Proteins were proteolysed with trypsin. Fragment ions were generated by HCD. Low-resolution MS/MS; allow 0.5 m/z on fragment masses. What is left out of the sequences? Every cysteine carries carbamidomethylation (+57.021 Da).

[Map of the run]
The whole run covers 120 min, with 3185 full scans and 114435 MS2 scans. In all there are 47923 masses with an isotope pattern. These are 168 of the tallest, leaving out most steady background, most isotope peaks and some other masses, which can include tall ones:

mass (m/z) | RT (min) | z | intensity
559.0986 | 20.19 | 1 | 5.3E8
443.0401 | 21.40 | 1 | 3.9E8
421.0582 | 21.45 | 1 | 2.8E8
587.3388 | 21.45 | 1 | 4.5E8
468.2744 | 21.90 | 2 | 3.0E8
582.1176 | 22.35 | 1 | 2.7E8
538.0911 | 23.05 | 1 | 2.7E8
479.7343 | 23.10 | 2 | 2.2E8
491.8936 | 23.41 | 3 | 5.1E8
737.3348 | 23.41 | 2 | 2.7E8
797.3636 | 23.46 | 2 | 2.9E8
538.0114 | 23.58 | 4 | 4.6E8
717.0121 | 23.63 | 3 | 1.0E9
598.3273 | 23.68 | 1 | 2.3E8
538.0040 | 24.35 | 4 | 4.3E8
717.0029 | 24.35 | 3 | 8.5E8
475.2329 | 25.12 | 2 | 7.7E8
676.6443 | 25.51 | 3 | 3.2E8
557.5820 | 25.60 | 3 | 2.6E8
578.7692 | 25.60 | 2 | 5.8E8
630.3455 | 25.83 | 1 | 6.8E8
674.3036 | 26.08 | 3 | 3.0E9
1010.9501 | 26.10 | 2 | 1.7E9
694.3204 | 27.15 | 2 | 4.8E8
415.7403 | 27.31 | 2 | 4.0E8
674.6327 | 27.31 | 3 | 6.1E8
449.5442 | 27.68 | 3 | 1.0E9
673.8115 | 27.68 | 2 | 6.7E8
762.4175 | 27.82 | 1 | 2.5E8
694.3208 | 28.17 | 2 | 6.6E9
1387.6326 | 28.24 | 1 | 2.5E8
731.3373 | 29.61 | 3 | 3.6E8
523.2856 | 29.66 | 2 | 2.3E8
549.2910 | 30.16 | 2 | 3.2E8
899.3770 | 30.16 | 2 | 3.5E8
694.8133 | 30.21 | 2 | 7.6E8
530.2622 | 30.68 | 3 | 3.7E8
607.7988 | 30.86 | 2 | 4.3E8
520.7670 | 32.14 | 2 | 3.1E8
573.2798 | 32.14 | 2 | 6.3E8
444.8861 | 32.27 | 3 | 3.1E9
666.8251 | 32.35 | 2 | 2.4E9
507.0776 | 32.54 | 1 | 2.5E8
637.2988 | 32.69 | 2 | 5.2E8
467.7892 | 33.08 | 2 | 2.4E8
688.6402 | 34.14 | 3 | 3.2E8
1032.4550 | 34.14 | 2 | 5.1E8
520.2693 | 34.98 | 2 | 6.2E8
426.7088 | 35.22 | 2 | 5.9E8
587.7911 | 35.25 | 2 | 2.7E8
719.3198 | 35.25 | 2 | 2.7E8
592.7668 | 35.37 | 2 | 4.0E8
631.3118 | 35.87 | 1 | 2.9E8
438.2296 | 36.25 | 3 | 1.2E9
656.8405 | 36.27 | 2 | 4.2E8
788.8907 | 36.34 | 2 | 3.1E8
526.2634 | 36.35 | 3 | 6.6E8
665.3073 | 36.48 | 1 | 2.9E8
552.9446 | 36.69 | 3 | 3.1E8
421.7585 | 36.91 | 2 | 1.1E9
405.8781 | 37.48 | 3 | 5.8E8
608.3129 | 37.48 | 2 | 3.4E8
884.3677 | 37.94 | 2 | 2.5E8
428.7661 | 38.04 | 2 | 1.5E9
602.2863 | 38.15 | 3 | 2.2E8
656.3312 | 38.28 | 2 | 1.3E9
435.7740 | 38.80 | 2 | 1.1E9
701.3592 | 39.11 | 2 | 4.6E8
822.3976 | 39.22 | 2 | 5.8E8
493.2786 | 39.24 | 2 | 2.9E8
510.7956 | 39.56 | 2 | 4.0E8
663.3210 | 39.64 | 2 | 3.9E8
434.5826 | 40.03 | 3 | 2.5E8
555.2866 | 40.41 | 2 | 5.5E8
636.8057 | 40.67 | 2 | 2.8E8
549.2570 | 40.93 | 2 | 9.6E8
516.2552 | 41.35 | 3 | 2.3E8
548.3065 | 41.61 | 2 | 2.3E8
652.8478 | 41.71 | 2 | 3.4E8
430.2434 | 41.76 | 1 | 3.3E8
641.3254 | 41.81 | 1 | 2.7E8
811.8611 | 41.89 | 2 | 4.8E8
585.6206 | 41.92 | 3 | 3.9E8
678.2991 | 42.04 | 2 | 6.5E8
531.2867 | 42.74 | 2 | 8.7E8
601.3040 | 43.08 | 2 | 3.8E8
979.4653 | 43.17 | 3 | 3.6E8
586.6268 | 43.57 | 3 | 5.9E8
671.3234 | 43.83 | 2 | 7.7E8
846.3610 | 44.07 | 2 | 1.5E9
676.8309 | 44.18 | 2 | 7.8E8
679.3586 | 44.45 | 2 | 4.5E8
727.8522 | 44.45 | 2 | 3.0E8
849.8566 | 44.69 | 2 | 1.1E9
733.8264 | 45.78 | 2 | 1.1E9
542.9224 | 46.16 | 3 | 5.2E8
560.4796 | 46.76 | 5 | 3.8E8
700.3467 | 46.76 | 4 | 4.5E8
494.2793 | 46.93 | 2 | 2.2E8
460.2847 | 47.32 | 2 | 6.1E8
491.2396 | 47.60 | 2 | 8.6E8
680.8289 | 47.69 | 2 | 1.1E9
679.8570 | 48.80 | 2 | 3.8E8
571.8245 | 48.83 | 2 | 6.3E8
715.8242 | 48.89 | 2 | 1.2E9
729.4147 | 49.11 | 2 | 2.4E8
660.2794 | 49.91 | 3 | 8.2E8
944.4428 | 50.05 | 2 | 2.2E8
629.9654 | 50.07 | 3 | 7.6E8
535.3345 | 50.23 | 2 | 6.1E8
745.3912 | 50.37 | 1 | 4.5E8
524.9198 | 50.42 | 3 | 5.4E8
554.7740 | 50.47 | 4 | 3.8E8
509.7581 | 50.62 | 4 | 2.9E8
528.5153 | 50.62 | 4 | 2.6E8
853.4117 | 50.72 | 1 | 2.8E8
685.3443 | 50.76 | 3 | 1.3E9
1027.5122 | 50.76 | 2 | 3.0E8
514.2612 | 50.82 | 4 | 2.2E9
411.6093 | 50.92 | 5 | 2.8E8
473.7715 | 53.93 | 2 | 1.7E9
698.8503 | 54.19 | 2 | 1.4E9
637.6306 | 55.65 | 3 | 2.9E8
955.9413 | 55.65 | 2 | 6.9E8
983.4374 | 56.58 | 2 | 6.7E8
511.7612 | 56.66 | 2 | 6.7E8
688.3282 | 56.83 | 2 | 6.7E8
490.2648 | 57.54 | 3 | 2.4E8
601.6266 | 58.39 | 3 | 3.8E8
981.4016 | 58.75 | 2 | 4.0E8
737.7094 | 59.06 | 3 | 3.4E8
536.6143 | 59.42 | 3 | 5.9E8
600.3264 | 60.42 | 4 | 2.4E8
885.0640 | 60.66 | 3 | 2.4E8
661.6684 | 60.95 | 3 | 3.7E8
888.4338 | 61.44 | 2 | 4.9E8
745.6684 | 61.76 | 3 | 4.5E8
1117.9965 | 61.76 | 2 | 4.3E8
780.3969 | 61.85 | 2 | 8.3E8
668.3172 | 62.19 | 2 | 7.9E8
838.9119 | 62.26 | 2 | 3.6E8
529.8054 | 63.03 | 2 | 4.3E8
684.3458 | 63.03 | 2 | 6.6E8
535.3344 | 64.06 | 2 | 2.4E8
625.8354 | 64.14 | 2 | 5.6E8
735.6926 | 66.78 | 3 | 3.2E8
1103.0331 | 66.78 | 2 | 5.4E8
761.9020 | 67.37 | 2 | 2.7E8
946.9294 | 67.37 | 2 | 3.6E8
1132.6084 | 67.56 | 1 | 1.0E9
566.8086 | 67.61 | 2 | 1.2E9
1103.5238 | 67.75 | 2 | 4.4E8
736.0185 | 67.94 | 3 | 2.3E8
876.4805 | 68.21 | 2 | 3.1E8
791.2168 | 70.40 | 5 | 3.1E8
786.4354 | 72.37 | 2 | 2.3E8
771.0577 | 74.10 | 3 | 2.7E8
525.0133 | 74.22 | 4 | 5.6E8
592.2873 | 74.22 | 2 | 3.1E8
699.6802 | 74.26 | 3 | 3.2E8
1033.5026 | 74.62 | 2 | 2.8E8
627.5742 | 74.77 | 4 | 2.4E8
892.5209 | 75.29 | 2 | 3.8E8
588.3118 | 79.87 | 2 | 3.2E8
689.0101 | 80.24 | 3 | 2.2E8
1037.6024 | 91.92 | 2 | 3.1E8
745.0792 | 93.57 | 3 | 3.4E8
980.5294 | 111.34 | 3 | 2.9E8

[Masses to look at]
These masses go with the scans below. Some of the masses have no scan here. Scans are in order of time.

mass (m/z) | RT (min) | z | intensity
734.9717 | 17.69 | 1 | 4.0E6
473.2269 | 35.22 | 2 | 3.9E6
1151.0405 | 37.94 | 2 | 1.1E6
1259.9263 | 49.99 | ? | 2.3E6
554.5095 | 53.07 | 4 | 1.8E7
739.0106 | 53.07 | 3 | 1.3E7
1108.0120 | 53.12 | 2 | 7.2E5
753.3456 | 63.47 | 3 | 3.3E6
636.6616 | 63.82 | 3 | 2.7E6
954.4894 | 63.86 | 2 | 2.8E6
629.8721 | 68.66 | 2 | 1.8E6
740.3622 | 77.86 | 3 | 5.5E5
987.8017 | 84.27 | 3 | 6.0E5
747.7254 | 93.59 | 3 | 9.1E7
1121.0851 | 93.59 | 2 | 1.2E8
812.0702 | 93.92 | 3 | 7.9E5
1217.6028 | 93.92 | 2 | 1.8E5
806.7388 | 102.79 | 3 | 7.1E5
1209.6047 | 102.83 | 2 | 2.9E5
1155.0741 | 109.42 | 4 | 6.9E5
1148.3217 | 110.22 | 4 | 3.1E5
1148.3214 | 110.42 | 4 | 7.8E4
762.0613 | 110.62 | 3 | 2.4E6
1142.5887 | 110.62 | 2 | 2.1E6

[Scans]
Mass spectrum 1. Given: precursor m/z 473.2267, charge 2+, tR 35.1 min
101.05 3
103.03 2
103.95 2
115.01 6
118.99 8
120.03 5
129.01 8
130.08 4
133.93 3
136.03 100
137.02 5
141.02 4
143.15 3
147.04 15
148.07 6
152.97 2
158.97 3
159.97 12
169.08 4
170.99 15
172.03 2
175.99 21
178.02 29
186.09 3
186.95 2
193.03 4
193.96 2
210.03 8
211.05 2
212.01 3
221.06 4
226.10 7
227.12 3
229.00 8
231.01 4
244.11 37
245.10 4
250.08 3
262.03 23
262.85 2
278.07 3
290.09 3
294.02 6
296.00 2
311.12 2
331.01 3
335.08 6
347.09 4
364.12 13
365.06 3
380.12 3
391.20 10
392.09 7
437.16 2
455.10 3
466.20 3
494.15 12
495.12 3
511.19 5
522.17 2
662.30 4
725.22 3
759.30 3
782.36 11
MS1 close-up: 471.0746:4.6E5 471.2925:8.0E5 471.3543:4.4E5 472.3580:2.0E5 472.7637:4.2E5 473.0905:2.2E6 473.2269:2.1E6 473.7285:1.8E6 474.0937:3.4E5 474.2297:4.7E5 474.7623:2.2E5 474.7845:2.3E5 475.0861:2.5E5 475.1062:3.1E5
Ranking:
#1 YGGNYFPK | 99%
Fragment ions:
- y2, 244.11
- y1, 147.04
- a4, 364.12
- y7, 782.36
- y3, 391.20
- y2-H2O, 226.10
- a2, 193.03
- b2, 221.06
- b3, 278.07
- a3, 250.08

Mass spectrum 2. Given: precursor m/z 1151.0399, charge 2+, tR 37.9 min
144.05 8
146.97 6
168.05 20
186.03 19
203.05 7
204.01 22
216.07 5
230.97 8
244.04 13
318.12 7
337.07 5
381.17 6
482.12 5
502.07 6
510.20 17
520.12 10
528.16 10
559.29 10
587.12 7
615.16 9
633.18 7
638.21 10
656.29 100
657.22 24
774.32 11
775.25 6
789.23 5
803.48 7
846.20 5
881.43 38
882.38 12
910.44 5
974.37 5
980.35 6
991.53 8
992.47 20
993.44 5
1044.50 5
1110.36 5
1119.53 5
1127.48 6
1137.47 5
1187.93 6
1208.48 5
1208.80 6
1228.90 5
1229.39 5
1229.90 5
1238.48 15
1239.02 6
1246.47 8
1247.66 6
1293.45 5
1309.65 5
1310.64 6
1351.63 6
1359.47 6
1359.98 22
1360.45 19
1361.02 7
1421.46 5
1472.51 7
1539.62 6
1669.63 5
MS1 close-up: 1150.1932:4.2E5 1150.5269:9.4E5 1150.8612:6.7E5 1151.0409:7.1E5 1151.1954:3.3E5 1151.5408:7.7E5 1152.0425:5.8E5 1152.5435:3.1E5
Ranking:
#1 TESSDIETETAQQPQPPSVEK | 99%
Fragment ions:
- y6, 656.29
- y8, 881.43
- y6 13C, 657.22
- y8 13C, 882.38
- y6-H2O, 638.21
- y5, 559.29
- b5, 520.12
- b6-H2O, 615.16
- y9-H2O, 991.53
- b2, 230.97
- b3, 318.12
- b6, 633.18
- a2, 203.05
- b5-H2O, 502.07
- y14, 1539.62
- y1, 146.97
- b9-H2O, 974.37
- y10, 1137.47
- y11, 1208.48
- y10-H2O, 1119.53
- y12, 1309.65

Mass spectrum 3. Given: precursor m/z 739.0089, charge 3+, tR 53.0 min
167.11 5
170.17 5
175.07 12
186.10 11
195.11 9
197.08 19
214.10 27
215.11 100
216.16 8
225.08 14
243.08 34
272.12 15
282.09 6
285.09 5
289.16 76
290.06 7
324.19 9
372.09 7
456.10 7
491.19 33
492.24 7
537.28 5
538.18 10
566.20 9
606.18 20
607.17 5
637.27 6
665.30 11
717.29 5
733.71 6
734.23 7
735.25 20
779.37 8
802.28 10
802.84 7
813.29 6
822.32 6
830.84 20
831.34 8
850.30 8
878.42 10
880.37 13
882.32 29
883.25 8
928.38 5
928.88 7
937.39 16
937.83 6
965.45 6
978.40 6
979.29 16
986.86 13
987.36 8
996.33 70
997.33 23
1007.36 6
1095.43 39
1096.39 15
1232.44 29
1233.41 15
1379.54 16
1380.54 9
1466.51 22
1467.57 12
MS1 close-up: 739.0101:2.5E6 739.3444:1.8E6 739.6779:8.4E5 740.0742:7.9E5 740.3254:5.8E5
Ranking:
#1 EIVNVGHSFHVNFEDSDNR | 99%
Fragment ions:
- a2, 215.11
- y2, 289.16
- y8, 996.33
- y9, 1095.43
- b2, 243.08
- y4, 491.19
- y10, 1232.44
- y7, 882.32
- y8 13C, 997.33
- y12, 1466.51
- y6, 735.25
- y14^2+, 830.84
- y5, 606.18
- y16^2+, 937.39
- y11, 1379.54
- y8-NH3, 979.29
- y10 13C, 1233.41
- y9 13C, 1096.39
- y2-NH3, 272.12
- b2-H2O, 225.08
- y17^2+, 986.86
- y15^2+, 880.37
- y1, 175.07
- y12 13C, 1467.57
- b5-NH3, 538.18
- y13^2+, 802.28
- y11 13C, 1380.54
- b3-H2O, 324.19
- y7 13C, 883.25
- y12^2+, 734.23
- b4, 456.10
- b9-H2O, 965.45
- y6-H2O, 717.29
- y5 13C, 607.17
- b5-H2O, 537.28
- y16-H2O^2+, 928.38

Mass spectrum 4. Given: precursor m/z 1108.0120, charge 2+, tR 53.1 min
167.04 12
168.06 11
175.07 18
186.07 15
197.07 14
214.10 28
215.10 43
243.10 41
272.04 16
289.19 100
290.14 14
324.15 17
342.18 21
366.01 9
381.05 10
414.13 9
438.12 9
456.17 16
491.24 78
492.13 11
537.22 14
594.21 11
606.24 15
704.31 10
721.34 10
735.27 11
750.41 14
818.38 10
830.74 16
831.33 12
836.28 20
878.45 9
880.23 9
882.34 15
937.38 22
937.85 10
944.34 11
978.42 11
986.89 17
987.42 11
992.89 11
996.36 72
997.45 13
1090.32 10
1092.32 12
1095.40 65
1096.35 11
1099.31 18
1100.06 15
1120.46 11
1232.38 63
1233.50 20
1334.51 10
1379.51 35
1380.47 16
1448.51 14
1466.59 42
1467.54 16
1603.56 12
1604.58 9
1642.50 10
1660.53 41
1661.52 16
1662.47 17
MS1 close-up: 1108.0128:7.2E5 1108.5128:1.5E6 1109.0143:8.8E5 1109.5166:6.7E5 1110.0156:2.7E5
The same neutral mass as scan 3, at another charge and at about the same time. The peaks in common include scan 3's y8, y9, y10, y11, y12, y14^2+, y16^2+ and y17^2+.
Ranking:
#1 EIVNVGHSFHVNFEDSDNR | 99%
Fragment ions:
- y2, 289.19
- y4, 491.24
- y8, 996.36
- y9, 1095.40
- y10, 1232.38
- a2, 215.10
- y12, 1466.59
- b2, 243.10
- y14, 1660.53
- y11, 1379.51
- y16^2+, 937.38
- b3, 342.18
- y10 13C, 1233.50
- b8, 836.28
- y1, 175.07
- y17^2+, 986.89
- b3-H2O, 324.15
- b4, 456.17
- y12 13C, 1467.54
- y2-NH3, 272.04
- y11 13C, 1380.47
- y14^2+, 830.74
- y14 13C, 1661.52
- y7, 882.34
- y5, 606.24
- b5-H2O, 537.22
- y8 13C, 997.45
- y13, 1603.56
- y9 13C, 1096.35
- b6-H2O, 594.21
- b10, 1120.46
- y6, 735.27
- y4 13C, 492.13
- a7, 721.34
- b8-H2O, 818.38
- b4-H2O, 438.12
- y13 13C, 1604.58

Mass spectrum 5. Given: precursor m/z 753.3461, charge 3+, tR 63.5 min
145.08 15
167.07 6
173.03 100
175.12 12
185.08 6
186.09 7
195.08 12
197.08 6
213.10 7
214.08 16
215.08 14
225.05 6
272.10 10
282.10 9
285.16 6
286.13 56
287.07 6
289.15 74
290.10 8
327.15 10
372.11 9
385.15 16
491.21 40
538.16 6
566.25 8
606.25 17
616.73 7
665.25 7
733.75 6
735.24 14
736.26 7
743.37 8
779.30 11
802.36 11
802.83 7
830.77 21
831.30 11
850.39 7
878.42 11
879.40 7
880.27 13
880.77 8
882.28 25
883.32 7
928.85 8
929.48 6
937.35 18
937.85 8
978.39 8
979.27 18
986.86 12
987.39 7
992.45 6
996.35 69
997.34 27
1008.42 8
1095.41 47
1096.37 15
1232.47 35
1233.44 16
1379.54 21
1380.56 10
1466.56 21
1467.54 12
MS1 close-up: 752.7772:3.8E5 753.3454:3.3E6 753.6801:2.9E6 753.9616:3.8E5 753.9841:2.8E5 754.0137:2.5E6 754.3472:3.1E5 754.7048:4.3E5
Compared with scan 4, this peptide measures about 43.01 Da heavier. Recurring here: that scan's y8, y9, y10, y11, y12, y14^2+, y16^2+ and y17^2+. Moved by the same mass: that scan's b2 to 286.13, b3 to 385.15, b8 to 879.40.
Ranking:
#1 (carb)-EIVNVGHSFHVNFEDSDNR | 90%
Fragment ions:
- b1, 173.03
- y2, 289.15
- y8, 996.35
- b2, 286.13
- y9, 1095.41
- y4, 491.21
- y10, 1232.47
- y8 13C, 997.34
- y7, 882.28
- y14^2+, 830.77
- y12, 1466.56
- y11, 1379.54
- y16^2+, 937.35
- y8-NH3, 979.27
- y5, 606.25
- b3, 385.15
- y10 13C, 1233.44
- y2^2+ or a1, 145.08
- y9 13C, 1096.37
- y6, 735.24
- y15^2+, 880.27
- y17^2+, 986.86
- y1, 175.12
- y12 13C, 1467.54
- y13^2+, 802.36
- y2-NH3, 272.10
- y11 13C, 1380.56
- b9-H2O, 1008.42
- y16-NH3^2+ or y16-H2O^2+, 928.85
- y7 13C, 883.32
- b8, 879.40
- y10^2+, 616.73
- y6 13C, 736.26
- y12^2+, 733.75

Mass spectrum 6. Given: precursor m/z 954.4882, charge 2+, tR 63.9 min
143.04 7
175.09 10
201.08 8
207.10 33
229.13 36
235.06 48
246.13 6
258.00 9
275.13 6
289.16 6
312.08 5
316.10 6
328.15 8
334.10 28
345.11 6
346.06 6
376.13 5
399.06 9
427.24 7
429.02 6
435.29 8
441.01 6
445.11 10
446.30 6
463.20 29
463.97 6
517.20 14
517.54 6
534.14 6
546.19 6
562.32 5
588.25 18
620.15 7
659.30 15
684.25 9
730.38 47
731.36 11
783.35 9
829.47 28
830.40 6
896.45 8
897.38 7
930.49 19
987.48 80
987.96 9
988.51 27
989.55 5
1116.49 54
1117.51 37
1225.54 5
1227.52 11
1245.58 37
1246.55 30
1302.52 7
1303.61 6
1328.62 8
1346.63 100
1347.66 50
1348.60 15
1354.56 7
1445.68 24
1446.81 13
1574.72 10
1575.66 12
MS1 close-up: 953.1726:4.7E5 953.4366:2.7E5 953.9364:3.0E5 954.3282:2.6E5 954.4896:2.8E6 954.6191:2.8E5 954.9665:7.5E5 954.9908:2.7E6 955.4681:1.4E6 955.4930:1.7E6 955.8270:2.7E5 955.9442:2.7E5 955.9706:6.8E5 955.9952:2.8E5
Ranking:
#1 SFVEVTEEGTVAAAATVAR | 99%
Fragment ions:
- y14, 1346.63
- y11, 987.48
- y12, 1116.49
- y14 13C, 1347.66
- b2, 235.06
- y8, 730.38
- y13, 1245.58
- y12 13C, 1117.51
- a2, 207.10
- y13 13C, 1246.55
- b4, 463.20
- y9, 829.47
- b3, 334.10
- y15, 1445.68
- y10, 930.49
- y6, 588.25
- y7, 659.30
- y5, 517.20
- y15 13C, 1446.81
- y16 13C, 1575.66
- y8 13C, 731.36
- y13-H2O, 1227.52
- b4-H2O, 445.11
- y1, 175.09
- y16, 1574.72
- y14-H2O, 1328.62
- y3-NH3, 328.15
- a4, 435.29
- b13-H2O, 1302.52
- y9 13C, 830.40
- b3-H2O, 316.10
- a5, 534.14
- y2, 246.13
- y3, 345.11
- b13-H2O 13C, 1303.61
- b5, 562.32

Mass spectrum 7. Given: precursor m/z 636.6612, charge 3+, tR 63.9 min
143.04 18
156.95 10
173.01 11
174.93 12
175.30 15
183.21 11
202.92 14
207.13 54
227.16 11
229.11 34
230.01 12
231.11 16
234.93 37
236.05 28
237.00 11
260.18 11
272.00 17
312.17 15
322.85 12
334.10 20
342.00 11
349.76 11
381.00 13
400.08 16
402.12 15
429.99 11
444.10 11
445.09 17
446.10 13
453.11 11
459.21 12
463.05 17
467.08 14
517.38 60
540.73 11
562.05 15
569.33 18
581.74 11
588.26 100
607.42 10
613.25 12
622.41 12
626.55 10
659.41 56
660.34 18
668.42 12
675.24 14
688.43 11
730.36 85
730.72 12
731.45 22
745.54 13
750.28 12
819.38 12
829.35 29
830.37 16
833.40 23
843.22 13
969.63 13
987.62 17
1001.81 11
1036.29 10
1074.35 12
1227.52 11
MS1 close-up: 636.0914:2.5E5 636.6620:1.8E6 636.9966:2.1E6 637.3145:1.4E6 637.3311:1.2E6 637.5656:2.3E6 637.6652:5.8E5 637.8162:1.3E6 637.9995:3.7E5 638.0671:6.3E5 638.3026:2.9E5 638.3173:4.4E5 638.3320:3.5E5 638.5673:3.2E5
The same neutral mass as scan 6, at another charge and at about the same time. The peaks in common include scan 6's b5, y1, y5, y6, y7, y8, y9 and y11.
Ranking:
#1 SFVEVTEEGTVAAAATVAR | 99%
Fragment ions:
- y6, 588.26
- y8, 730.36
- y5, 517.38
- y7, 659.41
- a2, 207.13
- b2, 234.93
- y2-NH3, 229.11
- y9, 829.35
- b3, 334.10
- y7 13C, 660.34
- b4, 463.05
- b4-H2O, 445.09
- y11, 987.62
- y9 13C, 830.37
- b5, 562.05
- y1, 174.93
- y1-H2O, 156.95

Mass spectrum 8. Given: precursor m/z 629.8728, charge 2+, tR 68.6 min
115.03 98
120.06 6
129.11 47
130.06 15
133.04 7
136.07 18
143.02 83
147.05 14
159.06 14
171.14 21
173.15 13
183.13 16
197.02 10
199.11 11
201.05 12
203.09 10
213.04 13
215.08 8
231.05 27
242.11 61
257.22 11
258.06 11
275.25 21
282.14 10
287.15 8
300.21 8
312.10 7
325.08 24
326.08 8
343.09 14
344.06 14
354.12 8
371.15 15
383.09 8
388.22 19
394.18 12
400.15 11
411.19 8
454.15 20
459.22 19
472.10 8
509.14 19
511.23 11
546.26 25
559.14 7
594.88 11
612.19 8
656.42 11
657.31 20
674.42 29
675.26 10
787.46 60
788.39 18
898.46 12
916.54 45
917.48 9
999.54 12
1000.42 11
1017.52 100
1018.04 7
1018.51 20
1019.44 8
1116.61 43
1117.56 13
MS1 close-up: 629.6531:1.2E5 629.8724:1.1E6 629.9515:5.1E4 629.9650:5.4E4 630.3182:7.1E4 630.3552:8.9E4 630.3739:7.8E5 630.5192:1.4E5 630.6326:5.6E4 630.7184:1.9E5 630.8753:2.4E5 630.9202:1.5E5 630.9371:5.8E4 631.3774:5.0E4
Ranking:
#1 (carb)-VVTELQSALKK | 90%
Fragment ions:
- y9, 1017.52
- a1, 115.03
- b1, 143.02
- b2, 242.11
- y7, 787.46
- y1-H2O, 129.11
- y8, 916.54
- y10, 1116.61
- y6, 674.42
- y5, 546.26
- b3-H2O, 325.08
- y2, 275.25
- y6-NH3, 657.31
- b4-H2O, 454.15
- y4, 459.22
- y3, 388.22
- y7 13C, 788.39
- b3, 343.09
- y1, 147.05
- y10 13C, 1117.56
- y8-H2O, 898.46
- y7^2+, 394.18
- y9-H2O, 999.54
- y2-H2O, 257.22
- y6 13C, 675.26
- y8 13C, 917.48
- b4, 472.10

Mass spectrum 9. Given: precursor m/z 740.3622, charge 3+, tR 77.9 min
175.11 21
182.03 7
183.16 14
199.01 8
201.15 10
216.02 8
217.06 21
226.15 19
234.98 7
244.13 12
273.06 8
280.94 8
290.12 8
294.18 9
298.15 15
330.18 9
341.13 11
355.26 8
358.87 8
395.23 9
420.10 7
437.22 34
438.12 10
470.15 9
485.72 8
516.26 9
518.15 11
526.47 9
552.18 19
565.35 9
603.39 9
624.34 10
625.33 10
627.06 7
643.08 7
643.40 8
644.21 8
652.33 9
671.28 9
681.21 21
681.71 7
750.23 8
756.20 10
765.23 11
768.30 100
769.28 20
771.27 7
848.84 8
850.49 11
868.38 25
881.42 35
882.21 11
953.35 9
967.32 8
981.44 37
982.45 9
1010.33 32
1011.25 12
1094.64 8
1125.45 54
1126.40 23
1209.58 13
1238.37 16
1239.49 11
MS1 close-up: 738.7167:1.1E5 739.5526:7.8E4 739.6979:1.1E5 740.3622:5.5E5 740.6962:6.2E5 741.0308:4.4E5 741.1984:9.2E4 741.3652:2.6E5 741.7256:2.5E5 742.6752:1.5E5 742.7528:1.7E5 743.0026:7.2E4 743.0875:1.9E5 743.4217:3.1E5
Ranking:
#1 PKPLSESELIDELSEDFDR | 99%
Fragment ions:
- y6, 768.30
- y9, 1125.45
- b9, 981.44
- y7, 881.42
- y3, 437.22
- y8, 1010.33
- b8, 868.38
- y9 13C, 1126.40
- y1, 175.11
- y5, 681.21
- y6 13C, 769.28
- b2, 226.15
- y4, 552.18
- y10, 1238.37
- b11, 1209.58
- y8 13C, 1011.25
- y10 13C, 1239.49
- y5^2+, 341.13
- y3 13C, 438.12
- a6, 624.34
- b6, 652.33
- b9 13C, 982.45
- b10, 1094.64
- y14^2+, 848.84
- y2, 290.12
- y6-H2O, 750.23
- y2-NH3, 273.06
- y3-NH3, 420.10

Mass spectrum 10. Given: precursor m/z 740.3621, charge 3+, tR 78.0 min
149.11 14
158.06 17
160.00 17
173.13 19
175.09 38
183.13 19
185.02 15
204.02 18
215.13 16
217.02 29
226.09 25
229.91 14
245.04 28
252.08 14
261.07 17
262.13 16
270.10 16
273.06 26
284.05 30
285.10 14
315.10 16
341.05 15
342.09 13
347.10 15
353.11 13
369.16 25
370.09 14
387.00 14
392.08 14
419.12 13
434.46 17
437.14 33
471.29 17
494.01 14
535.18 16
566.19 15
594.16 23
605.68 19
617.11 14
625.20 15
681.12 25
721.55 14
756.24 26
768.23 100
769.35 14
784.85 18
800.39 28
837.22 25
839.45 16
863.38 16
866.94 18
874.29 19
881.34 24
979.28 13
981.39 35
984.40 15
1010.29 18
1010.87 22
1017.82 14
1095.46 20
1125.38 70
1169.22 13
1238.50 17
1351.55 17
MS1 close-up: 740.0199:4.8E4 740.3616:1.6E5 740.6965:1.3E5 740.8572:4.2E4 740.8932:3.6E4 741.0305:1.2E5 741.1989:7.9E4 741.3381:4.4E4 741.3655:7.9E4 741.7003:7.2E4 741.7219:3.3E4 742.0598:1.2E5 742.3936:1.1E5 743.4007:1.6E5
The same precursor as scan 9 and at about the same time. The peaks in common include that scan's y3, y5, y5^2+, y6, y7, y8, y9 and y10.
Ranking:
#1 PKPLSESELIDELSEDFDR | 99%
Fragment ions:
- y6, 768.23
- y9, 1125.38
- y1, 175.09
- b9, 981.39
- y3, 437.14
- y2-NH3, 273.06
- b2, 226.09
- y5, 681.12
- y7, 881.34
- y8, 1010.29
- y13^2+, 784.85
- y1-NH3, 158.06
- y11, 1351.55
- y10, 1238.50
- y4-NH3, 535.18
- y5^2+, 341.05
- y6 13C, 769.35
- y3-H2O or b4-NH3, 419.12

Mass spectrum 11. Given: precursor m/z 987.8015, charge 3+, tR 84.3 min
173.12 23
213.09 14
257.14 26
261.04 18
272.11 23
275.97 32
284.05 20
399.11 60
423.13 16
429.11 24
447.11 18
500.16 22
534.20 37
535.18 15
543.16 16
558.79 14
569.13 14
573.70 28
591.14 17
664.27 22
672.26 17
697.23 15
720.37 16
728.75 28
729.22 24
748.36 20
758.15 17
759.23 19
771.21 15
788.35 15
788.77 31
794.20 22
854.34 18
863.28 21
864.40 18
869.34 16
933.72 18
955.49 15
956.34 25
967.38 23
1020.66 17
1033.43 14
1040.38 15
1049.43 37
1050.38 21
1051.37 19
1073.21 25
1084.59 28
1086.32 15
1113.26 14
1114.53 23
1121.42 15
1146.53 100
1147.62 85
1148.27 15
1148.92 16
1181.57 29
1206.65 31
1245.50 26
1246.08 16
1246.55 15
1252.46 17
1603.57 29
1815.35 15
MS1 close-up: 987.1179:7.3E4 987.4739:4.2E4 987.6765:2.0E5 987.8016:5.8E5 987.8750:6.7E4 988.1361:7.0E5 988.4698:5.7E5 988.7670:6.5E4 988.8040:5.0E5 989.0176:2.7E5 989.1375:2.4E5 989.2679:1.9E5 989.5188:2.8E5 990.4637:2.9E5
Ranking:
#1 (carb)-AEGNGNMHITLCDFIVPWDTLSATQK | 45%
#2 none of these | 55%
Fragment ions:
- y10, 1146.53
- y10 13C, 1147.62
- y5, 534.20
- y9, 1049.43
- b11, 1181.57
- b14, 1603.57
- b13^2+, 728.75
- y10^2+, 573.70
- y2-H2O, 257.14
- y4-H2O, 429.11
- b9, 967.38
- y8, 863.28
- y7, 748.36
- y4, 447.11
- b8, 854.34
- b11^2+, 591.14
- b20-H2O^2+, 1148.92
- y21^2+, 1246.08
- a10, 1040.38
- y5 13C, 535.18
- b6-NH3, 569.13

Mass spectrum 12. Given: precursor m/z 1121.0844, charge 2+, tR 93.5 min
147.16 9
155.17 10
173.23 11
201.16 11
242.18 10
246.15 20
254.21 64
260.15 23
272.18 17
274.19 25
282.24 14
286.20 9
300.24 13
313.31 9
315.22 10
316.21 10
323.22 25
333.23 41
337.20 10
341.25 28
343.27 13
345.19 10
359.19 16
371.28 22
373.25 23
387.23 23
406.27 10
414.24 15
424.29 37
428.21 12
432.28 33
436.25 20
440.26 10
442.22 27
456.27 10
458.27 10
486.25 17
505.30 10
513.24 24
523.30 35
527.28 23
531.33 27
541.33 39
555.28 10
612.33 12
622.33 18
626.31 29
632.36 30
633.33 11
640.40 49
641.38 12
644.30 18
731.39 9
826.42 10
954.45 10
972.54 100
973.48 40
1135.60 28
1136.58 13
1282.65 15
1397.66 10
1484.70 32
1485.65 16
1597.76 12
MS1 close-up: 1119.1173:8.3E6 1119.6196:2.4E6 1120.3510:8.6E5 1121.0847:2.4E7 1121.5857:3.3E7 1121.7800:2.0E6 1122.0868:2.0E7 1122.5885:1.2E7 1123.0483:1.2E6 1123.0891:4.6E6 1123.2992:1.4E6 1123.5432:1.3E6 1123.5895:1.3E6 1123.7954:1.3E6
Ranking:
#1 ATVVCLISDFYPGSVTVVWK | 99%
Fragment ions:
- y9, 972.54
- b3-H2O, 254.21
- y2, 333.23
- y9 13C, 973.48
- y3, 432.28
- y13, 1484.70
- y5, 632.36
- b6-H2O, 626.31
- y10, 1135.60
- y4 or b5, 531.33
- b5-H2O, 513.24
- b4, 371.28
- b6, 644.30
- b3, 272.18
- y13 13C, 1485.65
- y3-H2O, 414.24
- y11, 1282.65
- a4, 343.27
- y10 13C, 1136.58
- y14, 1597.76
- b2, 173.23
- y5 13C, 633.33
- b2-H2O, 155.17
- y12, 1397.66
- y2-H2O, 315.22
- y9-H2O, 954.45
- b8-H2O, 826.42
- y1, 147.16
- y6, 731.39

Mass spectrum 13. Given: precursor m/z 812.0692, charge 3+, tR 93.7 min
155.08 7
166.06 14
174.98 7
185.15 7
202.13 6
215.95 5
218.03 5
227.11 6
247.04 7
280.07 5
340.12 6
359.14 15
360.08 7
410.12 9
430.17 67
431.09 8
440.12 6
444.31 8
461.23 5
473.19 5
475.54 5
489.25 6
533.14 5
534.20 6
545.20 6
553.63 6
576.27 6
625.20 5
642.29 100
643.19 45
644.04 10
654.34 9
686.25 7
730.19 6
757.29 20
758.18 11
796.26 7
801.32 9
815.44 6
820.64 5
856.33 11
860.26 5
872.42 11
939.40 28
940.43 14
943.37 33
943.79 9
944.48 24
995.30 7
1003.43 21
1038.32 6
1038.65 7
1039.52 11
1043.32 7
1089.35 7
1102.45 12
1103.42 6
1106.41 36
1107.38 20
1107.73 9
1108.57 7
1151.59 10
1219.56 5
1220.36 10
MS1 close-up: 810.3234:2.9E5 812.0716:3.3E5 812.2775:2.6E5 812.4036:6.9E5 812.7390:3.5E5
Ranking:
#1 FPQALEDAAYILVM(ox)VDPDAPSR | 99%
Fragment ions:
- y6, 642.29
- y4, 430.17
- y6 13C, 643.19
- b10, 1106.41
- b9, 943.37
- y17^2+, 939.40
- y9, 1003.43
- b10 13C, 1107.38
- y7, 757.29
- y3, 359.14
- y10, 1102.45
- y8, 856.33
- b8, 872.42
- y7 13C, 758.18
- b7, 801.32
- y4 13C, 431.09
- b4, 444.31
- b10-NH3, 1089.35
- y1, 174.98
- b6, 686.25
- b19^2+, 1038.65
- b2-H2O, 227.11
- y10 13C, 1103.42
- y5, 545.20
- y6-NH3, 625.20
- b11, 1219.56

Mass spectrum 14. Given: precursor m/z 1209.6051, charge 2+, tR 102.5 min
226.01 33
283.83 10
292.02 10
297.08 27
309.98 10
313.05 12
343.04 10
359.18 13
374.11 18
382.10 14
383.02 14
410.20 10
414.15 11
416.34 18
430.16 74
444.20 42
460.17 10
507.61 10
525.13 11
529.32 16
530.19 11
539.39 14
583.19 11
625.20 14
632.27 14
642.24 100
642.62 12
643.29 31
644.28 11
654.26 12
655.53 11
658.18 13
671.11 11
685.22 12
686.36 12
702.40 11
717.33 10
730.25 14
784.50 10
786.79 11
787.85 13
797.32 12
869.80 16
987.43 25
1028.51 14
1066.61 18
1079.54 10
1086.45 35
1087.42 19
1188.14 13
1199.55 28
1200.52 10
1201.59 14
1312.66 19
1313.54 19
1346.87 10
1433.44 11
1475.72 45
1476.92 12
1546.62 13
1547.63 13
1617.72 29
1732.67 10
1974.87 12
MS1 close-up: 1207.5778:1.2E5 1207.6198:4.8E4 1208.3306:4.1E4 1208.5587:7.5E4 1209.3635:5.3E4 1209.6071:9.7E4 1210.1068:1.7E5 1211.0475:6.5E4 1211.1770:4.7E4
Relative to scan 13, this peptide measures about 15.99 Da lighter. Recurring here: that scan's b4, b6, y3, y4 and y6. Shifted by that mass: that scan's y9 to 987.43, y10 to 1086.45.
Ranking:
#1 FPQALEDAAYILVMVDPDAPSR | 99%
Fragment ions:
- y6, 642.24
- y4, 430.16
- y13, 1475.72
- b4, 444.20
- y10, 1086.45
- y15, 1617.72
- y11, 1199.55
- y9, 987.43
- y12, 1312.66
- y12 13C, 1313.54
- y10 13C, 1087.42
- a5, 529.32
- b5-H2O, 539.39
- y6-NH3, 625.20
- y3, 359.18
- y14, 1546.62
- y14 13C, 1547.63
- y18, 1974.87
- y13 13C, 1476.92
- b6, 686.36
- y16, 1732.67

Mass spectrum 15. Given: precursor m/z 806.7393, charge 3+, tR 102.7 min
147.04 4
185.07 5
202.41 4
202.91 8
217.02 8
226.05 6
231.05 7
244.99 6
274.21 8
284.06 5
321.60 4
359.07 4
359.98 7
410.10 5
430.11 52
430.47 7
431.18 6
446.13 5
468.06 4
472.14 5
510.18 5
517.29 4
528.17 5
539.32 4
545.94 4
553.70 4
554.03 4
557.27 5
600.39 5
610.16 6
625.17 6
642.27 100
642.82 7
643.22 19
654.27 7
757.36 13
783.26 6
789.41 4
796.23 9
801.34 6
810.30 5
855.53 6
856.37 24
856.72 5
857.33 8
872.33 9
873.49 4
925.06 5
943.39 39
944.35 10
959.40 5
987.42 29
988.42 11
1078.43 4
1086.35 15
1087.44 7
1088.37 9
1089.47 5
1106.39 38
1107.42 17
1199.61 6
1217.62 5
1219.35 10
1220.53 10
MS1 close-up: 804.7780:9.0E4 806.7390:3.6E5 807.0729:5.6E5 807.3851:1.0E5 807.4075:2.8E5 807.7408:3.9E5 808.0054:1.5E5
Same neutral mass as scan 14, in a different charge state and at about the same time. The peaks in common include scan 14's y3, y4, y6, y9, y10 and y11.
Ranking:
#1 FPQALEDAAYILVMVDPDAPSR | 99%
Fragment ions:
- y6, 642.27
- y4, 430.11
- b9, 943.39
- b10, 1106.39
- y9, 987.42
- y8, 856.37
- b10 13C, 1107.42
- y10, 1086.35
- y7, 757.36
- y9 13C, 988.42
- b9 13C, 944.35
- b11, 1219.35
- b8, 872.33
- b10-H2O, 1088.37
- a2, 217.02
- y11, 1199.61
- b7-H2O, 783.26
- b7, 801.34
- b5, 557.27
- y11^2+, 600.39
- y5-NH3, 528.17
- b8 13C, 873.49
- y3, 359.07
- b5-H2O, 539.32

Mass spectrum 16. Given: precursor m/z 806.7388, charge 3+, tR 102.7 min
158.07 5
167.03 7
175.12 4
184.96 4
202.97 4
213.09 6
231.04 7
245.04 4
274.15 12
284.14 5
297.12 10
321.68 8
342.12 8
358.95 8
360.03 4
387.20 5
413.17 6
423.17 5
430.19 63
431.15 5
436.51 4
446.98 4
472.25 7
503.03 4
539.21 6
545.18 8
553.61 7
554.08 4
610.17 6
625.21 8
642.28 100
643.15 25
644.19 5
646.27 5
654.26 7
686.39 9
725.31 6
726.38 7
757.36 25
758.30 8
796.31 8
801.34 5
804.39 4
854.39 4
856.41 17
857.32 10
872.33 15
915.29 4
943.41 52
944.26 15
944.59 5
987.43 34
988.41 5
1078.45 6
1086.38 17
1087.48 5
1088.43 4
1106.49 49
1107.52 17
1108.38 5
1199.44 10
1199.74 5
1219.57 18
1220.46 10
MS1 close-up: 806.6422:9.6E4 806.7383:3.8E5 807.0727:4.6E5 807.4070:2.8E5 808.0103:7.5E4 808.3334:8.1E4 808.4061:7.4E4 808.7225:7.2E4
The same neutral mass as scan 14, in a different charge state and at about the same time. The peaks in common include that scan's b6, y4, y6, y9, y10 and y11.
Ranking:
#1 FPQALEDAAYILVMVDPDAPSR | 99%
Fragment ions:
- y6, 642.28
- y4, 430.19
- b9, 943.41
- b10, 1106.49
- y9, 987.43
- y6 13C, 643.15
- y7, 757.36
- b11, 1219.57
- b10 13C, 1107.52
- y10, 1086.38
- y8, 856.41
- b8, 872.33
- b9 13C, 944.26
- b11 13C, 1220.46
- y11, 1199.44
- y8 13C, 857.32
- b6, 686.39
- y3-NH3, 342.12
- y6-NH3, 625.21
- y6^2+, 321.68
- y7 13C, 758.30
- y5, 545.18
- b5-H2O, 539.21
- b11^2+, 610.17
- y4-NH3, 413.17
- y1-NH3, 158.07
- y4 13C, 431.15
- y9 13C, 988.41
- b7, 801.34
- y1, 175.12
- b8-H2O, 854.39

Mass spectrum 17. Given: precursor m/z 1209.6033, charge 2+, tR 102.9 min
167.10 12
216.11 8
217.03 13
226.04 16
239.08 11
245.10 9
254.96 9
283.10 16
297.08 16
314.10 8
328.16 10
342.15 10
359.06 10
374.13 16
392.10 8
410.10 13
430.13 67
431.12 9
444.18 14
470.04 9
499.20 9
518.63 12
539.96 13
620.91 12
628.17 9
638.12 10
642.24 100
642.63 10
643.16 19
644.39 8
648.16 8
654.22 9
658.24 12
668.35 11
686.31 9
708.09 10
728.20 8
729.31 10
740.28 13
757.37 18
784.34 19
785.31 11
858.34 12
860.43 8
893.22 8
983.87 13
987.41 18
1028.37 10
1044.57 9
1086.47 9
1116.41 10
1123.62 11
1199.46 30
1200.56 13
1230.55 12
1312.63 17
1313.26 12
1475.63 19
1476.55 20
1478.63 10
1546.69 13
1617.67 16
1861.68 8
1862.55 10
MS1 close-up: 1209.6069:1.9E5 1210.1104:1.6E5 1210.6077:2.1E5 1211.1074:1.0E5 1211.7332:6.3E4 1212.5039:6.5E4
The same neutral mass as scan 16, in a different charge state and at about the same time. The peaks in common include scan 16's b6, y4, y6, y7, y9, y10 and y11.
Ranking:
#1 FPQALEDAAYILVMVDPDAPSR | 99%
Fragment ions:
- y6, 642.24
- y4, 430.13
- y11, 1199.46
- y13 13C, 1476.55
- y13, 1475.63
- b7-NH3, 784.34
- y9, 987.41
- y7, 757.37
- y12, 1312.63
- y15, 1617.67
- b4, 444.18
- y7-NH3, 740.28
- a2, 217.03
- y14, 1546.69
- a6, 658.24
- b7-NH3 13C, 785.31
- b6-H2O, 668.35
- y3, 359.06
- y17 13C, 1862.55
- y3-NH3, 342.15
- b2, 245.10
- b6, 686.31
- y10, 1086.47
- y4 13C, 431.12
- y17, 1861.68

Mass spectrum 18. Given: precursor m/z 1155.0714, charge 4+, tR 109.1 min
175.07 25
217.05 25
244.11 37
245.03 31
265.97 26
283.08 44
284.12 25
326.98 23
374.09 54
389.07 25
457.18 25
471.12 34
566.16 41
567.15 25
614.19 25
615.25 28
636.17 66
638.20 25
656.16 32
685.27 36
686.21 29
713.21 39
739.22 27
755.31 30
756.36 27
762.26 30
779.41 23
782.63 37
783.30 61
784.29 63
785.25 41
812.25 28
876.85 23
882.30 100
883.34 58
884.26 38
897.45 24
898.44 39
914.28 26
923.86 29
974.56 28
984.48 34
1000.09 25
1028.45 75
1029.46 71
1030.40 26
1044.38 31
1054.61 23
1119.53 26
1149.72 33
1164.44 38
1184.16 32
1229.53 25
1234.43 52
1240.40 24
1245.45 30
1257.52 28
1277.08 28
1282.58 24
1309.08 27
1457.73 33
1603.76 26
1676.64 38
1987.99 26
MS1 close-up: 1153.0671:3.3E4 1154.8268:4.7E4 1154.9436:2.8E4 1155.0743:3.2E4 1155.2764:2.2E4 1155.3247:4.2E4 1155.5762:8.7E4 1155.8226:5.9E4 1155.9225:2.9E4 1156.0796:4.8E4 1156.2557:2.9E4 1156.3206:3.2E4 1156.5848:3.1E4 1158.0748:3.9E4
Ranking: unidentified

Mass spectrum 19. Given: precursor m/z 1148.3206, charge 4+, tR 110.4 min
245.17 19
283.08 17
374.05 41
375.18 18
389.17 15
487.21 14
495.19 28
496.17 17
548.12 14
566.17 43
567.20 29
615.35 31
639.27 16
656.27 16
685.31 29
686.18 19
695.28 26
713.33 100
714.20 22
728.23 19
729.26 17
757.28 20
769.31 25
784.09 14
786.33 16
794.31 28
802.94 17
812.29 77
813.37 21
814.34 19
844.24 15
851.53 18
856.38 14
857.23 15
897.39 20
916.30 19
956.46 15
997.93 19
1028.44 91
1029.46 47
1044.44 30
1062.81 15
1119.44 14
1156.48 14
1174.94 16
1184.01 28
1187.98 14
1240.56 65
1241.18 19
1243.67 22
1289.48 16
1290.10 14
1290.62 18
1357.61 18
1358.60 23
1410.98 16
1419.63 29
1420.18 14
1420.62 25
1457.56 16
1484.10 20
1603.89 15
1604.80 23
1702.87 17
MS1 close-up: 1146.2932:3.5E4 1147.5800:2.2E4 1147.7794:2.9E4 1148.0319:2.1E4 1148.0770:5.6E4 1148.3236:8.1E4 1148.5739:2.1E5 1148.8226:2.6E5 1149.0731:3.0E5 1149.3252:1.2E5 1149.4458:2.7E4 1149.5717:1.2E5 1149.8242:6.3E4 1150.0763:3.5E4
Ranking:
#1 VRTDAFM(ox)PGQSFELRFLVLENEYQVFVN(deam)SKPICQFAHR | 60%
#2 VRTDAFMP(ox)GQSFELRFLVLENEYQVFVN(deam)SKPICQFAHR | 15%
#3 VRTDAFM(ox)PGQSFELRFLVLENEYQVFVNSKPICQ(deam)FAHR | 5%
#4 VRTDAFM(ox)PGQSFELRFLVLENEYQ(deam)VFVNSKPICQFAHR | 5%
#5 none of these | 15%
Fragment ions under the best match:
- y8, 1028.44
- y20^2+, 1240.56
- y8 13C, 1029.46
- y19^2+, 1184.01
- y13, 1604.80
- y11, 1358.60
- y10, 1243.67
- b8-H2O or y15^2+, 916.30
- y13^2+, 802.94
- y12, 1457.56
- y17^2+, 1062.81
- b10, 1119.44
- y9, 1156.48
- y23^2+, 1420.18

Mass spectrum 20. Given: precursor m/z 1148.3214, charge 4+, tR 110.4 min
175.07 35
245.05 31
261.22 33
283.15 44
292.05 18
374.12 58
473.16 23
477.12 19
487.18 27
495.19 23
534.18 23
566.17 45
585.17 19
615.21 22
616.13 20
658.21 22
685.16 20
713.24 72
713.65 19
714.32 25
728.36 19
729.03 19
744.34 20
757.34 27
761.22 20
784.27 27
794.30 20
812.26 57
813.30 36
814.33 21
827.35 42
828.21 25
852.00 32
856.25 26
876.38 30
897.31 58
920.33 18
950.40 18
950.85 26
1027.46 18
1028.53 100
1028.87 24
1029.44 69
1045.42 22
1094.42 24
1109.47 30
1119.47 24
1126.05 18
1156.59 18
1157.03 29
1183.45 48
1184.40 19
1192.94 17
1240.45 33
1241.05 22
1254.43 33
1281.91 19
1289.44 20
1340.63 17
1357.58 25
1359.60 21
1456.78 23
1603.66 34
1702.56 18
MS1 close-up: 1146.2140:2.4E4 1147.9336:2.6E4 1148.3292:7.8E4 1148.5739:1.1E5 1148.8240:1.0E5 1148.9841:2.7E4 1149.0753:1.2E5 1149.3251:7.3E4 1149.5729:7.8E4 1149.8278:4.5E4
Ranking:
#1 VRTDAFM(ox)PGQSFELRFLVLEN(deam)EYQVFVNSKPICQFAHR | 25%
#2 VRTDAFM(ox)PGQSFELRFLVLENEYQ(deam)VFVNSKPICQFAHR | 15%
#3 VRTDAFM(ox)PGQ(deam)SFELRFLVLENEYQVFVNSKPICQFAHR | 10%
#4 VRTDAFM(ox)PGQSFELRFLVLENEYQVFVNSKPICQFAHR as its M+1 isotope | 10%
#5 none of these | 40%
Fragment ions under the best match:
- y8, 1028.53
- y20^3+, 827.35
- y1, 175.07
- y13, 1603.66
- y20^2+, 1240.45
- y14^2+, 852.00
- b15^2+, 876.38
- y11, 1357.58
- b10, 1119.47
- y12, 1456.78
- y5, 658.21
- y12^2+, 729.03
- b16^2+, 950.40
- y9, 1156.59
- y11-NH3, 1340.63

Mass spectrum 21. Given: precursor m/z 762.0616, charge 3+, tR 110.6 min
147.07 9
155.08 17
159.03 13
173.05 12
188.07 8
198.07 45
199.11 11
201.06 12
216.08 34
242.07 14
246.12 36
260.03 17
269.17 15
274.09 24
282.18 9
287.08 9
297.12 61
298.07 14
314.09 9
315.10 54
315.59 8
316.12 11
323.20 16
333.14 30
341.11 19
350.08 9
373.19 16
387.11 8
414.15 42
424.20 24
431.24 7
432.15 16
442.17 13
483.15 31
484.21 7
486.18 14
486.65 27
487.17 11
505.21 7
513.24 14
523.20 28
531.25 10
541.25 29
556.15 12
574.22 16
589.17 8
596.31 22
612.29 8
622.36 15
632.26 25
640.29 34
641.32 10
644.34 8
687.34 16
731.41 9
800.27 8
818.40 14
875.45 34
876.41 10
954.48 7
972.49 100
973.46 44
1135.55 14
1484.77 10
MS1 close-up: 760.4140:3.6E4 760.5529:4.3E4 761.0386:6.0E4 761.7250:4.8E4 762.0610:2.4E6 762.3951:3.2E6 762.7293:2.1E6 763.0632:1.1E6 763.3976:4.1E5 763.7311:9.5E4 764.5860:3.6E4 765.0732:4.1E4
Relative to scan 12, this peptide measures about 43.01 Da heavier. Recurring here: scan 12's y1, y2, y3, y5, y6, y9, y10 and y13. Shifted by that mass: scan 12's b2 to 216.08, b3 to 315.10, b4 to 414.15, b6 to 687.34.
Ranking:
#1 (carb)-ATVVCLISDFYPGSVTVVWK | 90%
Fragment ions:
- y9, 972.49
- b3-H2O, 297.12
- b3, 315.10
- b2-H2O, 198.07
- y9 13C, 973.46
- b4, 414.15
- b2, 216.08
- y8, 875.45
- y2, 333.14
- y9^2+, 486.65
- y5, 632.26
- b5, 574.22
- b6, 687.34
- y3, 432.15
- y10, 1135.55
- y4-H2O, 513.24
- y7, 818.40
- immonium W, 159.03
- b5-H2O, 556.15
- y8 13C, 876.41
- y4, 531.25
- y13, 1484.77
- a3, 287.08
- y1, 147.07
- y6, 731.41
- a2, 188.07
- y9-H2O, 954.48

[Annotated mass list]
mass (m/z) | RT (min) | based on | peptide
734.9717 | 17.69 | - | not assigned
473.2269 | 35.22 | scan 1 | YGGNYFPK
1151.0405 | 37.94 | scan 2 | TESSDIETETAQQPQPPSVEK
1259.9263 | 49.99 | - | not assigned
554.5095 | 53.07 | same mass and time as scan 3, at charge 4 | EIVNVGHSFHVNFEDSDNR
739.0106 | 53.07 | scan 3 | EIVNVGHSFHVNFEDSDNR
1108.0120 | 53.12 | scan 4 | EIVNVGHSFHVNFEDSDNR
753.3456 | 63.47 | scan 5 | (carb)-EIVNVGHSFHVNFEDSDNR
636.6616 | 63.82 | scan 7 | SFVEVTEEGTVAAAATVAR
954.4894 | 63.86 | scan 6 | SFVEVTEEGTVAAAATVAR
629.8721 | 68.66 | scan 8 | (carb)-VVTELQSALKK
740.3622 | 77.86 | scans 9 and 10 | PKPLSESELIDELSEDFDR
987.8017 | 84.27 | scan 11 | (carb)-AEGNGNMHITLCDFIVPWDTLSATQK (only a guess)
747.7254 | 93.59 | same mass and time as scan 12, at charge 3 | ATVVCLISDFYPGSVTVVWK
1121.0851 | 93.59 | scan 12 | ATVVCLISDFYPGSVTVVWK
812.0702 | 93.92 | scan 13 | FPQALEDAAYILVM(ox)VDPDAPSR
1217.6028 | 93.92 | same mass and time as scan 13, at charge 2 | FPQALEDAAYILVM(ox)VDPDAPSR
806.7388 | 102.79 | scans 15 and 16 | FPQALEDAAYILVMVDPDAPSR
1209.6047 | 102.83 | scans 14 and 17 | FPQALEDAAYILVMVDPDAPSR
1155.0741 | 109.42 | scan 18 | not assigned
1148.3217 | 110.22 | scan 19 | VRTDAFM(ox)PGQSFELRFLVLENEYQVFVN(deam)SKPICQFAHR (site uncertain)
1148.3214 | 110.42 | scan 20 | VRTDAFM(ox)PGQSFELRFLVLEN(deam)EYQVFVNSKPICQFAHR (only a guess)
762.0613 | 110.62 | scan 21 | (carb)-ATVVCLISDFYPGSVTVVWK
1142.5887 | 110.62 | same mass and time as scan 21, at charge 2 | (carb)-ATVVCLISDFYPGSVTVVWK